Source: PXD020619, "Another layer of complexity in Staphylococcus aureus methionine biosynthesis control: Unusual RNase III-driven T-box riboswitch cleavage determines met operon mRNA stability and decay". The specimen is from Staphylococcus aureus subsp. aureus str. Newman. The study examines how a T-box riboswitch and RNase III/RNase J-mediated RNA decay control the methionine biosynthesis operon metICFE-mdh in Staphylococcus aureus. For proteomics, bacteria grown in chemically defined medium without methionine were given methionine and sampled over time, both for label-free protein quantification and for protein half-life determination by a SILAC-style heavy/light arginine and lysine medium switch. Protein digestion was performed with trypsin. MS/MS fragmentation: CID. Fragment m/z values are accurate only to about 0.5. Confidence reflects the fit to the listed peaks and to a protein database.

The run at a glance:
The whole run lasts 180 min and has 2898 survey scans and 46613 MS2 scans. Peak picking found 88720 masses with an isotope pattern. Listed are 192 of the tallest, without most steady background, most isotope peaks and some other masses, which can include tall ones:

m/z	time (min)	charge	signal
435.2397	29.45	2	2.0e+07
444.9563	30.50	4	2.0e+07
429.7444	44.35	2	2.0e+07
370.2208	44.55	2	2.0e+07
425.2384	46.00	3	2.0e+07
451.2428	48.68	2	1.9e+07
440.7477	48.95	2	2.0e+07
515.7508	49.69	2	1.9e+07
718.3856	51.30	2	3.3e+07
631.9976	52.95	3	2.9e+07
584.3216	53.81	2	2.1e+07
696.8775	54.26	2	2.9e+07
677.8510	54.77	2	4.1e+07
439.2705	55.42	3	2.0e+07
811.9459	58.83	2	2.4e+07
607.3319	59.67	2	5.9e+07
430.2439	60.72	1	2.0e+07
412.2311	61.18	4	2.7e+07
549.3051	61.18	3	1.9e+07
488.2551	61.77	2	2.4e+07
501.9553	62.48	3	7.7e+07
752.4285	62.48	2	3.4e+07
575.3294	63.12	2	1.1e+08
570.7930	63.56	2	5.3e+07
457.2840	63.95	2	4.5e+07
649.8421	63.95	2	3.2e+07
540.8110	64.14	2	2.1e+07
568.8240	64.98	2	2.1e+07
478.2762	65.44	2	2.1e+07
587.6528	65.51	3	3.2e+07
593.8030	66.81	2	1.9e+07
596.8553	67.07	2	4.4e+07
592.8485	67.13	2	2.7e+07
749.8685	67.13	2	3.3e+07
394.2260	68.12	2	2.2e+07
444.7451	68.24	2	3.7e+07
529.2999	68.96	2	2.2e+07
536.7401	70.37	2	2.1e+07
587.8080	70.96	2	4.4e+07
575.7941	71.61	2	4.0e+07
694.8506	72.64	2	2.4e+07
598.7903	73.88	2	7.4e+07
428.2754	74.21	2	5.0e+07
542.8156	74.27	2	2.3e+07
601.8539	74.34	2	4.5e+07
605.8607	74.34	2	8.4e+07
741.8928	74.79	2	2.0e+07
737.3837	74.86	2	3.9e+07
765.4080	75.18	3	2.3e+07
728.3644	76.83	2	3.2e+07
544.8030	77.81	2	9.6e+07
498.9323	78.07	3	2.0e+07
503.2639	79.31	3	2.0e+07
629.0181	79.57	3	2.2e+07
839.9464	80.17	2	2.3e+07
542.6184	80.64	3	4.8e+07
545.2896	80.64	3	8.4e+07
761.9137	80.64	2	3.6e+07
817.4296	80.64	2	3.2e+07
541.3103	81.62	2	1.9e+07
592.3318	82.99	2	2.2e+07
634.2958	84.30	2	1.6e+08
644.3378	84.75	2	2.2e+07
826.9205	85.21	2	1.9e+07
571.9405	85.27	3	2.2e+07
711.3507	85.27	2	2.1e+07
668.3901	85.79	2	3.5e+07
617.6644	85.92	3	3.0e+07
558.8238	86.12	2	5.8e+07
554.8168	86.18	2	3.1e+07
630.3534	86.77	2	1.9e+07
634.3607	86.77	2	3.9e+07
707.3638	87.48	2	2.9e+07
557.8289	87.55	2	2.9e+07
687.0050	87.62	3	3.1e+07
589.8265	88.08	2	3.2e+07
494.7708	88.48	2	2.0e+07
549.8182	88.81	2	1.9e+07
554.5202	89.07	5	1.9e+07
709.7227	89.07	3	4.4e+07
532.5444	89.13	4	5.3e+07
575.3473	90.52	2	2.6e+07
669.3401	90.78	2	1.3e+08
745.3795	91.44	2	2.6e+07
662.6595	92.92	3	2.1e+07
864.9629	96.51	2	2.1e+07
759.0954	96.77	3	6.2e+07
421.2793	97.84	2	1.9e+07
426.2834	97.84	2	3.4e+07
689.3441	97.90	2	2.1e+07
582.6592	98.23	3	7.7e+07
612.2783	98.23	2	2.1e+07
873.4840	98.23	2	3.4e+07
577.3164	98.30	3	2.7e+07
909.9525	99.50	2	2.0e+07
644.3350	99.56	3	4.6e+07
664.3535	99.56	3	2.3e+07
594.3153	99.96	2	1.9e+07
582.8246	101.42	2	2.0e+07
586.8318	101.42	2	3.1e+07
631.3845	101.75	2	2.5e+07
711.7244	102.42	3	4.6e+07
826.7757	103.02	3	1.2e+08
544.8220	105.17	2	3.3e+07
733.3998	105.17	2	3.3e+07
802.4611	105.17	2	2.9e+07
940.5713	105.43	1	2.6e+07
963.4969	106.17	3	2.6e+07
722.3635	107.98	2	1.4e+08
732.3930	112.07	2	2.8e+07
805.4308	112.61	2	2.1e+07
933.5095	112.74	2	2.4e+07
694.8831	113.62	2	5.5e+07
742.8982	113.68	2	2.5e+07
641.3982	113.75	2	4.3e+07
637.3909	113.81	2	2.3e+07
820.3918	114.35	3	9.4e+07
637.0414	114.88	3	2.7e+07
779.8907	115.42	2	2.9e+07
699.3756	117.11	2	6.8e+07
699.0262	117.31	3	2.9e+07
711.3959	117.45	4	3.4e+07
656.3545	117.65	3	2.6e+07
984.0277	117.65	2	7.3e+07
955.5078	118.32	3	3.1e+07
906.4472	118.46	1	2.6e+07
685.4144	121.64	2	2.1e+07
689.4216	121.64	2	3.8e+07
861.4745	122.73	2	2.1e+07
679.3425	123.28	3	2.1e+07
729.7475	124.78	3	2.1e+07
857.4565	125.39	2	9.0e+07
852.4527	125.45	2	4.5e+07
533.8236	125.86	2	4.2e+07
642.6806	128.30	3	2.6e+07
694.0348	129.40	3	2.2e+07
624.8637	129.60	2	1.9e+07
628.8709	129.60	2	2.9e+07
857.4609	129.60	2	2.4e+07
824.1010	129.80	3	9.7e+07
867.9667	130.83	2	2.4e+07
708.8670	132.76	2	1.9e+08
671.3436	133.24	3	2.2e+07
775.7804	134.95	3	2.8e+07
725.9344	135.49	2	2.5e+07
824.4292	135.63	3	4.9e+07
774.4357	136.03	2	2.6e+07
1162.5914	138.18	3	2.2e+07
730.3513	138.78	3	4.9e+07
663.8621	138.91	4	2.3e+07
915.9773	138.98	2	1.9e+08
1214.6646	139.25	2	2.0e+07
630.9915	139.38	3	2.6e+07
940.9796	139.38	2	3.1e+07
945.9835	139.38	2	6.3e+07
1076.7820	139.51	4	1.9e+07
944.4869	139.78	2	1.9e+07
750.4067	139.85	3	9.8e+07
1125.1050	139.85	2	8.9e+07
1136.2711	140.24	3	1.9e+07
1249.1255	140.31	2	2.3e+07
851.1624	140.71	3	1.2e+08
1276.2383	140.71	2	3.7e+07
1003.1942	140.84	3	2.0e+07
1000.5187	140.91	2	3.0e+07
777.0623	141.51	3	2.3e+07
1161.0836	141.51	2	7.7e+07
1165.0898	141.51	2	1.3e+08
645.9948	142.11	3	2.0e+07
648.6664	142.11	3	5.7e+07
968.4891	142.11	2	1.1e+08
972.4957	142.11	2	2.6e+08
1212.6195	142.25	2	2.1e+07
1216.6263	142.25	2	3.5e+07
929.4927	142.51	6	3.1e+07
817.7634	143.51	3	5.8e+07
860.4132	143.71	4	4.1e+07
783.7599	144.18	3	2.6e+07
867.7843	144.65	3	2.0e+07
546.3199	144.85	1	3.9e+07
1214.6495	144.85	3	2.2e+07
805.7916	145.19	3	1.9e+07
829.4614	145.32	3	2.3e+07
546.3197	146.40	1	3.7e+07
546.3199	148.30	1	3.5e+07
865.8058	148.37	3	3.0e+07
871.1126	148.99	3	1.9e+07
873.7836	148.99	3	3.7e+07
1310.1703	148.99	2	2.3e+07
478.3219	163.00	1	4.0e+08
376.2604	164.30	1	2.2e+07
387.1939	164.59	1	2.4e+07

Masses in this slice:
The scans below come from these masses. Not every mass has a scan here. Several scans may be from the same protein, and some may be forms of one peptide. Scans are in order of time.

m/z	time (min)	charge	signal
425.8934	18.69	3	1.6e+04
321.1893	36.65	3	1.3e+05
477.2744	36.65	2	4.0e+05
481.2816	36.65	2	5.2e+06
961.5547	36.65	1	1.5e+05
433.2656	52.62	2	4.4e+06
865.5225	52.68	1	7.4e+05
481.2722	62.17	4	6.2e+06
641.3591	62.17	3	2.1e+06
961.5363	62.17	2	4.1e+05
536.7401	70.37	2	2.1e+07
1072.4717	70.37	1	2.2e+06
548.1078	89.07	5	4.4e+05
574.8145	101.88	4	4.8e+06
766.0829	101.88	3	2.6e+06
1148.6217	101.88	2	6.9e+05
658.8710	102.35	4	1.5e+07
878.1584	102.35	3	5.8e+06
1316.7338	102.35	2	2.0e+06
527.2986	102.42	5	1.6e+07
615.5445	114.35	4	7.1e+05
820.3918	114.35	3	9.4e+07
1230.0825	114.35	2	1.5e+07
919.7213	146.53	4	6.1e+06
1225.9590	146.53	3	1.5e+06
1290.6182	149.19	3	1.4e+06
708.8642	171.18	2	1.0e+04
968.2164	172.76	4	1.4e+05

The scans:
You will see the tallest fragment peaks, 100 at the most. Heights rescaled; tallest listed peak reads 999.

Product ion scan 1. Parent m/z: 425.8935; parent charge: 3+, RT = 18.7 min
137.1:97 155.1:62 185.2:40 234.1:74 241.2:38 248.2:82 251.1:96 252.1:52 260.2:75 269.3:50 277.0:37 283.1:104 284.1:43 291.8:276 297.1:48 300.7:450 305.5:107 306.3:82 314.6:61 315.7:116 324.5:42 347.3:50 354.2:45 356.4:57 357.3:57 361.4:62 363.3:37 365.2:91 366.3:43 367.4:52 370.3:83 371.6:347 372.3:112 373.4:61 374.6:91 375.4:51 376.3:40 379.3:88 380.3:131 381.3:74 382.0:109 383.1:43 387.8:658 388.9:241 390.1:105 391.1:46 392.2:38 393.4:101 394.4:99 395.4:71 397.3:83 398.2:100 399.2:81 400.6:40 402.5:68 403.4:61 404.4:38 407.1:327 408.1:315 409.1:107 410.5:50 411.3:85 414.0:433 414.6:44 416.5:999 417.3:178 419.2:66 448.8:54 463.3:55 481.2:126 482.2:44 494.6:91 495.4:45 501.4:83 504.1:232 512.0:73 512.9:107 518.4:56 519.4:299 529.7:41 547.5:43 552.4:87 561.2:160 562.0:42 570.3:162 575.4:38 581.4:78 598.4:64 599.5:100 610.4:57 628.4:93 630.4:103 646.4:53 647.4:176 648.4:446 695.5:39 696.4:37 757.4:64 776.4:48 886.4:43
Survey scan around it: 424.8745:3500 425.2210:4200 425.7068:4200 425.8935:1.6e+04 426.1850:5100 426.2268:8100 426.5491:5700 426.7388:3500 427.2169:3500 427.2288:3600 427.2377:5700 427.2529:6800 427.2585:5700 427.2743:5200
Peptide matches: {"GGHQTFEEK(+8)VK(+8)": 0.99}
From: 5-methyltetrahydropteroyltriglutamate--homocysteine methyltransferase (metE, A6QE38)
Peak identities: {"y1-H2O": 137.1, "y1": 155.1, "b3-H2O": 234.1, "b7-H2O++": 370.3, "y3-H2O": 372.3, "b7++": 379.3, "b4": 380.3, "y9+++": 387.8, "y6++": 398.2, "y10+++": 407.1, "b5": 481.2, "b5 M+1": 482.2, "y4-H2O": 501.4, "y8++": 512.9, "y4": 519.4, "b10-H2O++": 552.4, "b10++": 561.2, "y9++": 581.4, "b6": 628.4, "y5": 648.4, "b7": 757.4, "b8": 886.4}

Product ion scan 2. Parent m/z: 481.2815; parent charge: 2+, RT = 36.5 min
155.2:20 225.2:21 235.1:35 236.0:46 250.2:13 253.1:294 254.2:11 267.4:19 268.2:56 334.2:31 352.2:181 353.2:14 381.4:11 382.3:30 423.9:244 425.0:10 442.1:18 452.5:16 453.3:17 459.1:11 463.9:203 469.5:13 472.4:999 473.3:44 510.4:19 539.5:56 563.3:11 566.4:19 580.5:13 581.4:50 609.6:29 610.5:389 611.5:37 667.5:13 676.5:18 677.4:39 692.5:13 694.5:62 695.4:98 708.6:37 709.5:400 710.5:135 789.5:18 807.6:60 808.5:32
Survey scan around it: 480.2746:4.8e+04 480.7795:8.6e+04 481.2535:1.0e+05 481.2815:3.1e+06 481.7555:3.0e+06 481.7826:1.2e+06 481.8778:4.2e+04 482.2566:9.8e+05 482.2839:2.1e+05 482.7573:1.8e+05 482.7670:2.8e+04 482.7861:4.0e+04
Peptide matches: {"DHVASALIK(+8)": 0.99}
From: 5-methyltetrahydropteroyltriglutamate--homocysteine methyltransferase (metE, A6QE38)
Peak identities: {"a2": 225.2, "b2-H2O": 235.1, "b2": 253.1, "y2": 268.2, "b3-H2O": 334.2, "b3": 352.2, "b3 M+1": 353.2, "y8++": 423.9, "precursor-H2O++": 472.4, "y5": 539.5, "b6": 581.4, "y6": 610.5, "y6 M+1": 611.5, "b7": 694.5, "y7": 709.5, "y7 M+1": 710.5, "b8": 807.6, "b8 M+1": 808.5}

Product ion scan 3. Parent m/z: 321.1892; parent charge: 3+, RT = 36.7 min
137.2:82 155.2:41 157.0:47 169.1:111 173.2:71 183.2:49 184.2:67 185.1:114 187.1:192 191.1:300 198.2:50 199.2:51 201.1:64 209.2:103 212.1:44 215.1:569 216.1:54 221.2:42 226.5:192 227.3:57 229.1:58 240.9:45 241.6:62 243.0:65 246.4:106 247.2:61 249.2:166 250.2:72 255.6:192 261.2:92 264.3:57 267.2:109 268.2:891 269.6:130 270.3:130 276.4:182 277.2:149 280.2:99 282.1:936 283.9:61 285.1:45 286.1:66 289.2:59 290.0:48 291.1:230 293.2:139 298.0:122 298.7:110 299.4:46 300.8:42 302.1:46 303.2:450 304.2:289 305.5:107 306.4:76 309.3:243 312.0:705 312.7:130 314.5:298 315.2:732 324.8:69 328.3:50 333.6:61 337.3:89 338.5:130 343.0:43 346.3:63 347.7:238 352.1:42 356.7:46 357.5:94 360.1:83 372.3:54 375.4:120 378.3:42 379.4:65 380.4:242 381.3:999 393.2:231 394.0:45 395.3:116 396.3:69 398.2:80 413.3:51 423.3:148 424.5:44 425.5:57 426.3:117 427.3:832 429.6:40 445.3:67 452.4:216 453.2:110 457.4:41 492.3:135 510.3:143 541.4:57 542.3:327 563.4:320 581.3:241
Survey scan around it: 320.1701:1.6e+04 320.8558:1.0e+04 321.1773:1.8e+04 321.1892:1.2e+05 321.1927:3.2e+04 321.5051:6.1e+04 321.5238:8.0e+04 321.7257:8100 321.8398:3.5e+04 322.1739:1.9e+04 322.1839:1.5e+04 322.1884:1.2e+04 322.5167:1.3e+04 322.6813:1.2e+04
The same neutral mass as scan 2, in a different charge state and at about the same time. Shared peaks include scan 2's b3, b6 and y2.
Peptide matches: {"DHVASALIK(+8)": 0.95}
From: 5-methyltetrahydropteroyltriglutamate--homocysteine methyltransferase (metE, A6QE38)
Peak identities: {"y1-H2O": 137.2, "y1": 155.2, "b5++": 255.6, "y2": 268.2, "y5++": 270.3, "precursor-H2O+++": 315.2, "b7++": 347.7, "b3": 352.1, "y3": 381.3, "b4": 423.3, "y4": 452.4, "b5": 510.3, "b6": 581.3}

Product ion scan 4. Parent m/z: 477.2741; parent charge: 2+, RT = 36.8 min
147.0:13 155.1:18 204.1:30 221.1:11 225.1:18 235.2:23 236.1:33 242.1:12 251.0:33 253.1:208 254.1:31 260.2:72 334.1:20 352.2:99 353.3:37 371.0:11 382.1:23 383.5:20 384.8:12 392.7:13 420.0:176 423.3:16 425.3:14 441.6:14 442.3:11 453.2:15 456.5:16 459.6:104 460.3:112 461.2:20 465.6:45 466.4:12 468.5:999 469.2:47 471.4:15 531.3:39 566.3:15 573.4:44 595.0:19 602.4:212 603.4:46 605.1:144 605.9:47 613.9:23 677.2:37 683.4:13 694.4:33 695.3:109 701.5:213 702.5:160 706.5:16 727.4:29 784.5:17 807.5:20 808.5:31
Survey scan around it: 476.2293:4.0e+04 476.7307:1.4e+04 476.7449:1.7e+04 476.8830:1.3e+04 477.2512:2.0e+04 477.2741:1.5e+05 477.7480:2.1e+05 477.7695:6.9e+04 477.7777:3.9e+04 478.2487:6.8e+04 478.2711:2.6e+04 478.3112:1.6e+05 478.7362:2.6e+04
Against scan 2, the neutral mass is about 8.01 Da lighter. Recurring here: scan 2's b2, b3 and b7. Moved by the same mass, divided by the ion's charge: that scan's y2 to 260.2, y5 to 531.3, y6 to 602.4, y7 to 701.5, y8++ to 420.0.
Peptide matches: {"DHVASALIK": 0.99}
From: 5-methyltetrahydropteroyltriglutamate--homocysteine methyltransferase (metE, A6QE38)
Peak identities: {"b2-H2O": 235.2, "b2-NH3": 236.1, "b2": 253.1, "y2": 260.2, "b3": 352.2, "y8++": 420.0, "precursor-H2O++": 468.5, "y5": 531.3, "y6": 602.4, "y6 M+1": 603.4, "b7": 694.4, "y7": 701.5}

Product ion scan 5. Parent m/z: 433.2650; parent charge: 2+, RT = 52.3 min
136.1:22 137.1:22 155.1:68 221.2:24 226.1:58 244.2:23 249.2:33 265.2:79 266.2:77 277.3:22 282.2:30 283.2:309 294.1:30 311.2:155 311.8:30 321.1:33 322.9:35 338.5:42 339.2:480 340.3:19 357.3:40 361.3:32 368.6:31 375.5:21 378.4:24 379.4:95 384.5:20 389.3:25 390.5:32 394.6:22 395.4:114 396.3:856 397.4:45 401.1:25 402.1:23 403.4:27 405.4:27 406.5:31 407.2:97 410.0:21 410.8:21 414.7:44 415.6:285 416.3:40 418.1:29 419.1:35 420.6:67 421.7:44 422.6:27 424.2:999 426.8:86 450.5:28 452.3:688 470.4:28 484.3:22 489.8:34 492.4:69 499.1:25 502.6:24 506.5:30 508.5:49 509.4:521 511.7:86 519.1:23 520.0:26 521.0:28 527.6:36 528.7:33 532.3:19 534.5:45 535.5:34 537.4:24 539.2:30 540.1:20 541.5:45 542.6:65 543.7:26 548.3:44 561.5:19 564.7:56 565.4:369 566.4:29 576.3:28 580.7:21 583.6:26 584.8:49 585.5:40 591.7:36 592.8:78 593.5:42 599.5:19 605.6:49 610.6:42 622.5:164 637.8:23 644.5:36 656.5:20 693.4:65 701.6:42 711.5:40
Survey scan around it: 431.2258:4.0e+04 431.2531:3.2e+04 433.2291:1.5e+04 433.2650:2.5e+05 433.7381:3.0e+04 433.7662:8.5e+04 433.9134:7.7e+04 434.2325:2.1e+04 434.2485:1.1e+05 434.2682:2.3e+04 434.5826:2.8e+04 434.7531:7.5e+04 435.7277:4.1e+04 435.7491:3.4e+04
Peptide matches: {"ENLLLQK(+8)": 0.99}
From: 5-methyltetrahydropteroyltriglutamate--homocysteine methyltransferase (metE, A6QE38)
Peak identities: {"y1": 155.1, "b2": 244.2, "y2": 283.2, "b3-H2O": 339.2, "b3": 357.3, "y3": 396.3, "y3 M+1": 397.4, "precursor-H2O++": 424.2, "b4-H2O": 452.3, "b4": 470.4, "y4": 509.4, "b5-H2O": 565.4, "y5": 622.5, "b6-H2O": 693.4, "b6": 711.5}

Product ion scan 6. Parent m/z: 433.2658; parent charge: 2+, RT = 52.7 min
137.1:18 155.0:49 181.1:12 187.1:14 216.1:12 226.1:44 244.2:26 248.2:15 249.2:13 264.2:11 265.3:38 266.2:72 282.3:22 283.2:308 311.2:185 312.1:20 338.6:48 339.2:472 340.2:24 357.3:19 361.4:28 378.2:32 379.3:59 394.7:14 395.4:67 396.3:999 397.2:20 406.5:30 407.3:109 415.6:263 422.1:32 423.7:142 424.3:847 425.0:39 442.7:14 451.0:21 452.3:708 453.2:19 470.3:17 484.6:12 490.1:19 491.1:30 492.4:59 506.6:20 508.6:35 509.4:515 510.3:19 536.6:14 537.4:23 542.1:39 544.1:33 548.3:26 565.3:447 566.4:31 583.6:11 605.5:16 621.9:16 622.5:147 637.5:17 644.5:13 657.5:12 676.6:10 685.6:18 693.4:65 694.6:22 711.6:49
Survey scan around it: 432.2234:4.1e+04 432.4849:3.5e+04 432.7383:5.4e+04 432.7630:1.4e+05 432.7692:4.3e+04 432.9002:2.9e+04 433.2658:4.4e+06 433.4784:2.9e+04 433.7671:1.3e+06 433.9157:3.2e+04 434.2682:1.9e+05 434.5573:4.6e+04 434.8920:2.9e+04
The same precursor as scan 5 and at about the same time. Recurring here: that scan's b2, b6, y2, y3, y4 and y5.
Peptide matches: {"ENLLLQK(+8)": 0.99}
From: 5-methyltetrahydropteroyltriglutamate--homocysteine methyltransferase (metE, A6QE38)
Peak identities: {"b2-H2O": 226.1, "b2": 244.2, "y2-H2O": 265.3, "y2-NH3": 266.2, "y2": 283.2, "b3-H2O": 339.2, "y3-H2O": 378.2, "y3-NH3": 379.3, "y3": 396.3, "y3 M+1": 397.2, "precursor-H2O++": 424.3, "b4-H2O": 452.3, "b4-H2O M+1": 453.2, "y4-NH3": 492.4, "y4": 509.4, "y4 M+1": 510.3, "b5-H2O": 565.3, "y5": 622.5, "b6": 711.6}

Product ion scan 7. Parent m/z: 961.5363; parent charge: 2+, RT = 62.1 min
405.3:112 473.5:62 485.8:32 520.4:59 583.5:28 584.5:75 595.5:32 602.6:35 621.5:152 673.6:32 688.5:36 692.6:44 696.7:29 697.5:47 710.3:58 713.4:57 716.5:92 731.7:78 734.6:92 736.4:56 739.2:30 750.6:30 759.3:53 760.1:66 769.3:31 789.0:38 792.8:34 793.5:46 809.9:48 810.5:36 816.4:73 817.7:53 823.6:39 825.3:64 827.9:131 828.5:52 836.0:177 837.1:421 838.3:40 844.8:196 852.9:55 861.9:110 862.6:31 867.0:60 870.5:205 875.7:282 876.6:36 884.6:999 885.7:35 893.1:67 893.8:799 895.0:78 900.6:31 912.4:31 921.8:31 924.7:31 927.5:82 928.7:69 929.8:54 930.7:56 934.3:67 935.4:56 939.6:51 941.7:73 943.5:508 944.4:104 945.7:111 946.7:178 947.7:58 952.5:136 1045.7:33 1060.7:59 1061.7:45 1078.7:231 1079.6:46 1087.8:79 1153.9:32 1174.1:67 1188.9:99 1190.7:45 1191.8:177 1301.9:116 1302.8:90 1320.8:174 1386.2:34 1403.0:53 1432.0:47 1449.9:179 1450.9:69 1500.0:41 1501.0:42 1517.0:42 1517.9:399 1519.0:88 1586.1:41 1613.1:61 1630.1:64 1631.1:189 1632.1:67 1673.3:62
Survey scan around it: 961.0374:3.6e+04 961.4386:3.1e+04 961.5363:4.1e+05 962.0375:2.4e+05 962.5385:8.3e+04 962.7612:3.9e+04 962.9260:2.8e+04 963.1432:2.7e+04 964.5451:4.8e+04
Peptide matches: {"K(+8)ISK(+8)EELDQTLTDLHK(+8)": 0.99}
From: 5-methyltetrahydropteroyltriglutamate--homocysteine methyltransferase (metE, A6QE38)
Peak identities: {"y3": 405.3, "b4": 473.5, "y4": 520.4, "b5-H2O": 584.5, "b5": 602.6, "y5": 621.5, "y6-H2O or y12-H2O++": 716.5, "b6": 731.7, "y6": 734.6, "y13++": 793.5, "y14++": 837.1, "b7": 844.8, "b15++ or y15-H2O++": 884.6, "y15++": 893.8, "b8-H2O": 941.7, "y8-H2O": 945.7, "y8-NH3": 946.7, "y8-NH3 M+1": 947.7, "precursor-H2O++": 952.5, "y9-H2O": 1060.7, "y9": 1078.7, "y9 M+1": 1079.6, "b9": 1087.8, "b10": 1188.9, "y10": 1191.8, "b11": 1301.9, "y11": 1320.8, "b12": 1403.0, "y12": 1449.9, "y12 M+1": 1450.9, "b13-H2O": 1500.0, "b13-NH3": 1501.0, "b13": 1517.9, "b13 M+1": 1519.0, "y13": 1586.1, "b14-H2O": 1613.1, "b14": 1631.1, "b14 M+1": 1632.1}

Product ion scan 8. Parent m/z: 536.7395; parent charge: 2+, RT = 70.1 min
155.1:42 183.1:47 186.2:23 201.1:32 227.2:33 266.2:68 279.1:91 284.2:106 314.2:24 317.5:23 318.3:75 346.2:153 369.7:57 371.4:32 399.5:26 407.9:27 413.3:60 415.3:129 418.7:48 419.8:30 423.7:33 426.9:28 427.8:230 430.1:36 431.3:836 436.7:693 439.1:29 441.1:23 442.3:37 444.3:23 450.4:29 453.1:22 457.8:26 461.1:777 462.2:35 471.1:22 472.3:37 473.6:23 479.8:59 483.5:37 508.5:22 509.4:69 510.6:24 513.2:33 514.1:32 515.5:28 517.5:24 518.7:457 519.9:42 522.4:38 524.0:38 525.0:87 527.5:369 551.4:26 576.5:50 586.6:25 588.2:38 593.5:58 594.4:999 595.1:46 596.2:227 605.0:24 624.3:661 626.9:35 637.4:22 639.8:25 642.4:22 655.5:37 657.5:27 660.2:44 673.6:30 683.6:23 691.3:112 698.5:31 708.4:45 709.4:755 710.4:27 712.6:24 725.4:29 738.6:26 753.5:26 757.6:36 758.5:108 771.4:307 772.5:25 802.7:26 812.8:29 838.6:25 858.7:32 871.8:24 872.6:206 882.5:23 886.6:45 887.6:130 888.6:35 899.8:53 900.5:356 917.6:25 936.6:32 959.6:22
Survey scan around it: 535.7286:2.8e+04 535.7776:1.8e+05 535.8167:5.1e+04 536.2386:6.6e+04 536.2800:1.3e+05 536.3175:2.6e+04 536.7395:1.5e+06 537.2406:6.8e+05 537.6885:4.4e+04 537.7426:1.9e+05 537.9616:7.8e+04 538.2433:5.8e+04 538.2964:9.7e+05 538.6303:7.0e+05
Peptide matches: {"EAYDYFEK(+8)": 0.99}
From: 5-methyltetrahydropteroyltriglutamate--homocysteine methyltransferase (metE, A6QE38)
Peak identities: {"y1": 155.1, "b2-H2O": 183.1, "b2": 201.1, "y2": 284.2, "b3-H2O": 346.2, "y3-H2O": 413.3, "y6-H2O++": 427.8, "y3": 431.3, "y6++": 436.7, "b4-H2O": 461.1, "b4-H2O M+1": 462.2, "precursor-H2O++": 527.5, "y4": 594.4, "b5-H2O": 624.3, "b5": 642.4, "y5-H2O": 691.3, "y5": 709.4, "y5 M+1": 710.4, "b6-H2O": 771.4, "b6-H2O M+1": 772.5, "y6": 872.6}

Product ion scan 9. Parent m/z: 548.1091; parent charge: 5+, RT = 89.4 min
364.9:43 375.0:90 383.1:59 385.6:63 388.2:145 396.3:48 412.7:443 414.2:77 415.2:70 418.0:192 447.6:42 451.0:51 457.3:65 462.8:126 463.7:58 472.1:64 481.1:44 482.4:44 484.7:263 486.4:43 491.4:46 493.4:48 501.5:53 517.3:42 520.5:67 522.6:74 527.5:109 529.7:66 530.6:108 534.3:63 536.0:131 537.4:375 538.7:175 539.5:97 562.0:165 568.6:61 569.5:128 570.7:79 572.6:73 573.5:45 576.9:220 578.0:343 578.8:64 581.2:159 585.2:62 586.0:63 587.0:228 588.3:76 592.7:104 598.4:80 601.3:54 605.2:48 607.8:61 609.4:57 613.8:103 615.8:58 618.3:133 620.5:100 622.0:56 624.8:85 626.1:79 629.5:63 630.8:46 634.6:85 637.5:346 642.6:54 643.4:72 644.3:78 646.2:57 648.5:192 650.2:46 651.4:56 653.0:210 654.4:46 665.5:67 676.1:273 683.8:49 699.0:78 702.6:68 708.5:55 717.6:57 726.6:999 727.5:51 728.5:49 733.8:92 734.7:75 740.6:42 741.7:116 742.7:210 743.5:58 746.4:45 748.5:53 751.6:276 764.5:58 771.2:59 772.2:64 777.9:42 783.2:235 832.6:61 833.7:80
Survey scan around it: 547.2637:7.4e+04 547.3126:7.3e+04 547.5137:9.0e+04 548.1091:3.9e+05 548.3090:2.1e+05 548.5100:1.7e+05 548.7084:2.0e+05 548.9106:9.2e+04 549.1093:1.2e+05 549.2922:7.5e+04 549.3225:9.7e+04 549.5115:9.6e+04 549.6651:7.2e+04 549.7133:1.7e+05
Peptide matches: {"KISKEELDQTLTDLHKENLLLQK": 0.99}
From: 5-methyltetrahydropteroyltriglutamate--homocysteine methyltransferase (metE, A6QE38)
Peak identities: {"y3": 388.2, "b4": 457.3, "y9++": 562.0, "b10++": 587.0, "y16+++": 637.5, "y11++": 676.1, "y12++": 726.6, "b13++": 751.6, "y13++": 783.2, "y14++": 833.7}

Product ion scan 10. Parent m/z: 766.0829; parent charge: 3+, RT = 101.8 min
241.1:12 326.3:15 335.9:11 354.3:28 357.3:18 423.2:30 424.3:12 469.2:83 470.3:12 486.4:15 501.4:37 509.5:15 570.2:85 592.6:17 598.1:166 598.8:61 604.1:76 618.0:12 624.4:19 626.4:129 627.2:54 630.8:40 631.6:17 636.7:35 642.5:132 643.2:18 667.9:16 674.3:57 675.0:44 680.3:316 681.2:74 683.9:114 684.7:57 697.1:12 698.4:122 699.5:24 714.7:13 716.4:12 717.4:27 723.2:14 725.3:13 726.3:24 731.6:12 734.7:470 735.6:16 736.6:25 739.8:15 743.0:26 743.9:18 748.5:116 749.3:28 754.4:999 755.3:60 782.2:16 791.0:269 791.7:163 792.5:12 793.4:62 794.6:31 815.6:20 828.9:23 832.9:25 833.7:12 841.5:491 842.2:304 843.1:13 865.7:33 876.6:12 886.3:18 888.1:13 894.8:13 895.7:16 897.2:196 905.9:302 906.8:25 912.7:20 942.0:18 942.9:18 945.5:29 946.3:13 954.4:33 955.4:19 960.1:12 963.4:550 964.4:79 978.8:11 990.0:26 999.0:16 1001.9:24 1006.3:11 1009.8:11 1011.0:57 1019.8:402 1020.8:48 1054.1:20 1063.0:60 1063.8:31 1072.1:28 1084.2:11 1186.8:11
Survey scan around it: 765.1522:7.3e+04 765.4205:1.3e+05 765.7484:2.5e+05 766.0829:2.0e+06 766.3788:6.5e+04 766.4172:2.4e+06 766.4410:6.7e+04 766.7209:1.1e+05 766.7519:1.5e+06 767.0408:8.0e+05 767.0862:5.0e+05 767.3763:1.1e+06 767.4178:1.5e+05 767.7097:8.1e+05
Peptide matches: {"EELDQTLTDLHK(+8)ENLLLQK(+8)": 0.99}
From: 5-methyltetrahydropteroyltriglutamate--homocysteine methyltransferase (metE, A6QE38)
Peak identities: {"b4-H2O": 469.2, "b4-H2O M+1": 470.3, "y8++": 501.4, "y9++": 570.2, "b5-NH3 or y15-H2O+++": 598.1, "y10++": 626.4, "y16+++": 642.5, "y17+++": 680.3, "y11++": 683.9, "b6-H2O": 698.4, "b6-H2O M+1": 699.5, "y12++": 734.7, "y6": 736.6, "y13++": 791.0, "y14++": 841.5, "y7": 865.7, "y15++": 905.9, "y16++": 963.4, "y17++": 1019.8}

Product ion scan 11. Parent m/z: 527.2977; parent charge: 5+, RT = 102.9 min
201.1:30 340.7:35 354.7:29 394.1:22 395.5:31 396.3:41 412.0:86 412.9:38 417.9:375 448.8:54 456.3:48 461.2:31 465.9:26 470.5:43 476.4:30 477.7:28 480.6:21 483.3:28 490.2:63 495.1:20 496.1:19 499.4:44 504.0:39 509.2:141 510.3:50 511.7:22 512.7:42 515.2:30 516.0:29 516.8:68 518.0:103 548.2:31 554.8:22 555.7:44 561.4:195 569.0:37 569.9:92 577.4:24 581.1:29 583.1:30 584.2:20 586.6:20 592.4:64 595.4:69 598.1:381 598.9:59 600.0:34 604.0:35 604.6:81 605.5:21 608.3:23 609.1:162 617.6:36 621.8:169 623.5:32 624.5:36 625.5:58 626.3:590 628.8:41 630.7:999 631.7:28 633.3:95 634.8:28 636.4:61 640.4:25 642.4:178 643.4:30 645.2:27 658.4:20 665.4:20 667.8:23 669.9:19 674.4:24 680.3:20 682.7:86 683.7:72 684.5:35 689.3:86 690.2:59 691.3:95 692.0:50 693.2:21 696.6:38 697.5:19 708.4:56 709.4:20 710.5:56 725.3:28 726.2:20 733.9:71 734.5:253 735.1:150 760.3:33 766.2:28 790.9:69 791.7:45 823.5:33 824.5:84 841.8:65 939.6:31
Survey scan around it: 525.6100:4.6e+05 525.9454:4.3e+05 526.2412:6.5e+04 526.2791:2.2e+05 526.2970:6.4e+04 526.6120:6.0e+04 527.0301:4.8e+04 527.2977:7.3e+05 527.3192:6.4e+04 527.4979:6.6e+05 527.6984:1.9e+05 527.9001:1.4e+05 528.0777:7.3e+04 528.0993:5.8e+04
Relative to scan 10, this peptide measures about 336.23 Da heavier. The peaks in common include that scan's y9++, y10++, y12++ and y16+++.
Peptide matches: {"ISK(+8)EELDQTLTDLHK(+8)ENLLLQK(+8)": 0.99}
From: 5-methyltetrahydropteroyltriglutamate--homocysteine methyltransferase (metE, A6QE38)
Peak identities: {"b2": 201.1, "y3": 396.3, "y4": 509.2, "y4 M+1": 510.3, "y14+++": 561.4, "y9++": 569.9, "b5": 595.4, "y10++": 626.3, "b16+++": 633.3, "y16+++": 642.4, "b12-H2O++ or b12-NH3++": 682.7, "b12++ or b6-NH3": 691.3, "b6": 708.4, "b6 M+1": 709.4, "y12++": 734.5, "b7": 823.5}

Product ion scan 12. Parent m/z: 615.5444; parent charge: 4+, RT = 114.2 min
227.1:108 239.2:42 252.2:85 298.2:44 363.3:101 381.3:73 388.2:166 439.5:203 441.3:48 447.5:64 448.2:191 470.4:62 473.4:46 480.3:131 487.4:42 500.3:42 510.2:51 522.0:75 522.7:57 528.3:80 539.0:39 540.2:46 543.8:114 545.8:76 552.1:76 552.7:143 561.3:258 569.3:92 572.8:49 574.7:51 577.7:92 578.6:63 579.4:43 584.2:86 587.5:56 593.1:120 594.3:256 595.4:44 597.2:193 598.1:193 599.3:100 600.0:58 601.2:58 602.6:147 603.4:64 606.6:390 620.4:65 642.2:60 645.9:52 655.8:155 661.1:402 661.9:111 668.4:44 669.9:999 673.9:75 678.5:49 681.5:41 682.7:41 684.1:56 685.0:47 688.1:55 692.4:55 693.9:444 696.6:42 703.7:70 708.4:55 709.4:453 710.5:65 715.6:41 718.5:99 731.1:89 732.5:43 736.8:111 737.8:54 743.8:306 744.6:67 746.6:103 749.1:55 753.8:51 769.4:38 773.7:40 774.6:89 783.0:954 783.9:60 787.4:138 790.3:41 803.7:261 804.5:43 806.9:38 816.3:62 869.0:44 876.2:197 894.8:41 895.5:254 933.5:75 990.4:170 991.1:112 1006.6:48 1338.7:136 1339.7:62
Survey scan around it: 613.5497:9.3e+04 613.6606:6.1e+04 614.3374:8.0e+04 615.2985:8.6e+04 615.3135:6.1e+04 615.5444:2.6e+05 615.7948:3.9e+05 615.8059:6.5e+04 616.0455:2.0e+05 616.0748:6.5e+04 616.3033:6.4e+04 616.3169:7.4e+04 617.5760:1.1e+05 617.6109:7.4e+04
Peptide matches: {"WFNTNYHYIVPEWDNVEPK(+8)": 0.99}
From: 5-methyltetrahydropteroyltriglutamate--homocysteine methyltransferase (metE, A6QE38)
Peak identities: {"y2": 252.2, "y3-H2O": 363.3, "y3": 381.3, "b3": 448.2, "y4": 480.3, "y9++": 561.3, "y5": 594.3, "y5 M+1": 595.4, "b9++": 620.4, "b10++": 669.9, "y6-NH3": 692.4, "y6": 709.4, "y6 M+1": 710.5, "b11++": 718.5, "y12++": 749.1, "b12++": 783.0, "b13++": 876.2, "y7": 895.5, "b14++": 933.5, "b15++": 990.4, "b10": 1338.7, "b10 M+1": 1339.7}

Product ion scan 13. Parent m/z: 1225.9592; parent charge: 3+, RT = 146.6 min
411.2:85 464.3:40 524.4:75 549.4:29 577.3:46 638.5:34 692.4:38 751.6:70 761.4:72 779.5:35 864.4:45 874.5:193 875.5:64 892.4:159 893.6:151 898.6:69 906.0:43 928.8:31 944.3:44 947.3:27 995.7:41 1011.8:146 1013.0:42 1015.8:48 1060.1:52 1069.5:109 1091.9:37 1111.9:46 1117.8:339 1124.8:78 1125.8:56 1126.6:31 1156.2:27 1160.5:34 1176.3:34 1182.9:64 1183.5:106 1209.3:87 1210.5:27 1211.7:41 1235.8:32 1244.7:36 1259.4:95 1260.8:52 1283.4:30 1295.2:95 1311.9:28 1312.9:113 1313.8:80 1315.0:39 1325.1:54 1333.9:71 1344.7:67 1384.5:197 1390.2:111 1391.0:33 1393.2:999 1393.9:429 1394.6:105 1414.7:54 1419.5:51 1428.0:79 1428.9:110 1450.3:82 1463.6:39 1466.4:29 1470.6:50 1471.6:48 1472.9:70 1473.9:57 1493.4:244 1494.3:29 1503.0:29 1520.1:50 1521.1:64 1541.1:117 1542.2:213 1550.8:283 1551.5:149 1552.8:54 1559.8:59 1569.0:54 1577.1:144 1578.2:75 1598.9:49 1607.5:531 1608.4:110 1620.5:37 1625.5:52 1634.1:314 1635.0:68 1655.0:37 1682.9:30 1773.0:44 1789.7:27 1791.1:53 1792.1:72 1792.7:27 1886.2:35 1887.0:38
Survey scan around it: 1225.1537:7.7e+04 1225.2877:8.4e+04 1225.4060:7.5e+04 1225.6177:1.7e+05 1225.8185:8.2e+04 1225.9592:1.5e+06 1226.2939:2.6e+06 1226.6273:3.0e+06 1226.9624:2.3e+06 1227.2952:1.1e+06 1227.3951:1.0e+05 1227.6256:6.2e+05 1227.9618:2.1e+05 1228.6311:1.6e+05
Peptide matches: {"YYHLDSIPVGDFSLYDHILDTSLLFNIIPER(+10)": 0.99}
From: 5-methyltetrahydropteroyltriglutamate--homocysteine methyltransferase (metE, A6QE38)
Peak identities: {"y3": 411.2, "b3": 464.3, "y4": 524.4, "b4": 577.3, "b5": 692.4, "y6": 751.6, "b6": 779.5, "b7-H2O": 874.5, "b7-H2O M+1": 875.5, "b7": 892.4, "y7": 898.6, "y8": 1011.8, "y18++": 1091.9, "y9": 1124.8, "y9 M+1": 1125.8, "b20++": 1182.9, "y10": 1211.7, "b11": 1260.8, "y11": 1312.9, "y11 M+1": 1313.8, "b24++": 1390.2, "y24++": 1393.2, "y12": 1428.0, "y13": 1541.1, "b27++": 1577.1, "y15": 1791.1, "y15 M+1": 1792.1, "b16": 1886.2, "b16 M+1": 1887.0}

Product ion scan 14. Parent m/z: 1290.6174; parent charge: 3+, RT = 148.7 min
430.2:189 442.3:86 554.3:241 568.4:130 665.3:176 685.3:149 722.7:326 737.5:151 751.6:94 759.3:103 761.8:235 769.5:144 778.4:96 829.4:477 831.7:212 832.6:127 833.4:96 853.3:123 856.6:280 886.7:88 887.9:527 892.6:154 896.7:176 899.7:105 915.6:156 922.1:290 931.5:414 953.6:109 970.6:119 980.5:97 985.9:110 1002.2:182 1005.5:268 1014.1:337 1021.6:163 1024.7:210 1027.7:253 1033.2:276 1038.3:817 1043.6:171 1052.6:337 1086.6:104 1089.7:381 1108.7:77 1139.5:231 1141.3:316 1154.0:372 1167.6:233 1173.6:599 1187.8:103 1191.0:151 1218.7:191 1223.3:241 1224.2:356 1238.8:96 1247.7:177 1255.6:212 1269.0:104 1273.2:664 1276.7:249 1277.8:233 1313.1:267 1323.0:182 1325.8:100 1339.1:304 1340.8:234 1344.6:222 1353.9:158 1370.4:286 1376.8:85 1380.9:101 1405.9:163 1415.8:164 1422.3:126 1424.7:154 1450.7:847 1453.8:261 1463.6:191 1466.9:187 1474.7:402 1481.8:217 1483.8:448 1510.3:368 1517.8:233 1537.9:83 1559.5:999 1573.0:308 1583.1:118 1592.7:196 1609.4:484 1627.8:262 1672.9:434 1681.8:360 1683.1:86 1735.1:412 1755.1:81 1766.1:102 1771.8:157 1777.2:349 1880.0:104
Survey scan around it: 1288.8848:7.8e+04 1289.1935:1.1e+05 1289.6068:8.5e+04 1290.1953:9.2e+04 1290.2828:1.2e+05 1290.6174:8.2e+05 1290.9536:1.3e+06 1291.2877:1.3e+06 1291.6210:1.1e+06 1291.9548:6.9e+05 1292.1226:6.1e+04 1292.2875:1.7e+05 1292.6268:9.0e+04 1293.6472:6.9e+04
Peptide matches: {"EVFESLIDAGAEYIQVDEPILVTDDSESYENITR(+10)": 0.85}
From: 5-methyltetrahydropteroyltriglutamate--homocysteine methyltransferase (metE, A6QE38)
Peak identities: {"y7": 892.6, "b17-H2O++ or y16++": 931.5, "y8": 1021.6, "b10-H2O": 1043.6, "y9": 1108.7, "b13": 1424.7, "b14": 1537.9, "b17": 1880.0}

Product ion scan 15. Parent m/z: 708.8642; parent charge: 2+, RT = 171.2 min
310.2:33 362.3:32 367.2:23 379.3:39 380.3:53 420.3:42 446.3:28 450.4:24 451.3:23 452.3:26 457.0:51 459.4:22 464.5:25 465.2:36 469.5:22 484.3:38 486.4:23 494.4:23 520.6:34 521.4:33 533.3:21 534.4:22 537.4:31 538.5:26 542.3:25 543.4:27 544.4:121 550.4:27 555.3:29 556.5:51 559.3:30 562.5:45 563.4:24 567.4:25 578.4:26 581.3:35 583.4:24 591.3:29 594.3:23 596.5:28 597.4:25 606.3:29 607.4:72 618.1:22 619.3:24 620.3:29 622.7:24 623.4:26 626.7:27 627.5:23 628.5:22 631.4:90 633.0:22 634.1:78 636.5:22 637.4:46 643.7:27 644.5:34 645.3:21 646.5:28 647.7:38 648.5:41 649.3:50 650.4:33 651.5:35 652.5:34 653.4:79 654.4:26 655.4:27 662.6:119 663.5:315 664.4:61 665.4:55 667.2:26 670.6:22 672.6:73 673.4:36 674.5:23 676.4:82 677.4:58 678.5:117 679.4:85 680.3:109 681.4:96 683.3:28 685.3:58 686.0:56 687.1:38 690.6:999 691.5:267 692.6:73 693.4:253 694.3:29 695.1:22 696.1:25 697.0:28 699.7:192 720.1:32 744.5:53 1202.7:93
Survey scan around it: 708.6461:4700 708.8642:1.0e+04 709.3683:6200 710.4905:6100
Peptide matches: {"TIDDDLLFDIAR(+10)": 0.35}
From: 5-methyltetrahydropteroyltriglutamate--homocysteine methyltransferase (metE, A6QE38), if the peptide is right
Peak identities: {"y4": 484.3, "b5-H2O": 542.3, "y9++": 544.4, "y5": 631.4, "b6-H2O": 655.4, "precursor-H2O++": 699.7, "y6": 744.5, "y10": 1202.7}

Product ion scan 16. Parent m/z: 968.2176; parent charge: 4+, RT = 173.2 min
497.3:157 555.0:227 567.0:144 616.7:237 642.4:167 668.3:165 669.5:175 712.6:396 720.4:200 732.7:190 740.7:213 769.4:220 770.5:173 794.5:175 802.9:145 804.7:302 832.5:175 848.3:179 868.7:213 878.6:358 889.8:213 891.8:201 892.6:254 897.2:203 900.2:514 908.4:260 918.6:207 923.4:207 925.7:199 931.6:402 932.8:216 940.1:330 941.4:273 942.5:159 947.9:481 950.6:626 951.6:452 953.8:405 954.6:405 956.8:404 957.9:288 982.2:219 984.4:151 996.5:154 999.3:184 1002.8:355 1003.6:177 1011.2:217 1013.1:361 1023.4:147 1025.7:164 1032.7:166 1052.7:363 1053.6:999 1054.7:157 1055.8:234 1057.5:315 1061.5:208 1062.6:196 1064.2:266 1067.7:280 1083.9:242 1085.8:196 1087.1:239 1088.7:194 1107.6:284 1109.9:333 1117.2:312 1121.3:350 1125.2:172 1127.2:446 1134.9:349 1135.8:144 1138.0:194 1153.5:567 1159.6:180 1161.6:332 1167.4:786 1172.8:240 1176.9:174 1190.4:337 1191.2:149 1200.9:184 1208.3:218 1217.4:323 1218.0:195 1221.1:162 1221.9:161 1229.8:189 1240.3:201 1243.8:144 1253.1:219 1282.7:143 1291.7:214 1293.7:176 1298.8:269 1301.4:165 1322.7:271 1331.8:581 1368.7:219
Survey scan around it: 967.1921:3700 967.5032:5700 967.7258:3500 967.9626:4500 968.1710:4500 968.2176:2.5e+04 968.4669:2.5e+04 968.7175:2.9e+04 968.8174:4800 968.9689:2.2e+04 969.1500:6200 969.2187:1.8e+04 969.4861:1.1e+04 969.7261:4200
Peptide matches: {"EVFESLIDAGAEYIQVDEPILVTDDSESYENITR(+10)": 0.65}
From: 5-methyltetrahydropteroyltriglutamate--homocysteine methyltransferase (metE, A6QE38), if the peptide is right
Peak identities: {"y5": 642.4, "y7": 892.6, "b17-H2O++ or y16++": 931.6, "y18++ or b19++": 1053.6, "b10": 1061.5, "b20++": 1109.9, "y20++": 1167.4}

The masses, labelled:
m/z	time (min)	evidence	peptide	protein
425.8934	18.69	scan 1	GGHQTFEEK(+8)VK(+8)	metE
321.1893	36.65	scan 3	DHVASALIK(+8)	metE
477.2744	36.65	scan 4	DHVASALIK	metE
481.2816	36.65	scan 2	DHVASALIK(+8)	metE
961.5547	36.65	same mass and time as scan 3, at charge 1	DHVASALIK(+8)	metE
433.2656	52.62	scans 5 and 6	ENLLLQK(+8)	metE
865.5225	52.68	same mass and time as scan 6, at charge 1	ENLLLQK(+8)	metE
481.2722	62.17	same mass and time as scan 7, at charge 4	K(+8)ISK(+8)EELDQTLTDLHK(+8)	metE
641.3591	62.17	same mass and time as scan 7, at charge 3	K(+8)ISK(+8)EELDQTLTDLHK(+8)	metE
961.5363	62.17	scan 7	K(+8)ISK(+8)EELDQTLTDLHK(+8)	metE
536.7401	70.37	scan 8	EAYDYFEK(+8)	metE
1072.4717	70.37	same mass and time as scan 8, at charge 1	EAYDYFEK(+8)	metE
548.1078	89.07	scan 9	KISKEELDQTLTDLHKENLLLQK	metE
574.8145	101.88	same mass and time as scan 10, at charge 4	EELDQTLTDLHK(+8)ENLLLQK(+8)	metE
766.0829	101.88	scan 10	EELDQTLTDLHK(+8)ENLLLQK(+8)	metE
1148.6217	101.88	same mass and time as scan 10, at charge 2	EELDQTLTDLHK(+8)ENLLLQK(+8)	metE
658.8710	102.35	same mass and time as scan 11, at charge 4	ISK(+8)EELDQTLTDLHK(+8)ENLLLQK(+8)	metE
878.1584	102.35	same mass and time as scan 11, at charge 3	ISK(+8)EELDQTLTDLHK(+8)ENLLLQK(+8)	metE
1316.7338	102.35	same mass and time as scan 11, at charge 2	ISK(+8)EELDQTLTDLHK(+8)ENLLLQK(+8)	metE
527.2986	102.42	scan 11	ISK(+8)EELDQTLTDLHK(+8)ENLLLQK(+8)	metE
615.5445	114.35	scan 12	WFNTNYHYIVPEWDNVEPK(+8)	metE
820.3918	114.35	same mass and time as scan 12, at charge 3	WFNTNYHYIVPEWDNVEPK(+8)	metE
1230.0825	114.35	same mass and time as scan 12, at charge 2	WFNTNYHYIVPEWDNVEPK(+8)	metE
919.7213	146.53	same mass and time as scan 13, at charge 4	YYHLDSIPVGDFSLYDHILDTSLLFNIIPER(+10)	metE
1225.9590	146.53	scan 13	YYHLDSIPVGDFSLYDHILDTSLLFNIIPER(+10)	metE
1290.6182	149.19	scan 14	EVFESLIDAGAEYIQVDEPILVTDDSESYENITR(+10)	metE
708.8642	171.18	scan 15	TIDDDLLFDIAR(+10) (only a guess)	metE, if the peptide is right
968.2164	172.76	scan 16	EVFESLIDAGAEYIQVDEPILVTDDSESYENITR(+10) (uncertain)	metE, if the peptide is right

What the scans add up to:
- Scans 1, 2, 3, 4, 5, 6, 7, 8, 9, 10, 11, 12, 13 and 14: 11 peptides of 5-methyltetrahydropteroyltriglutamate--homocysteine methyltransferase (metE, A6QE38). These scans cover residues 31-84, 104-131, 167-177 and 185-226 of its 742 residues. Scans 15 and 16 may belong here too.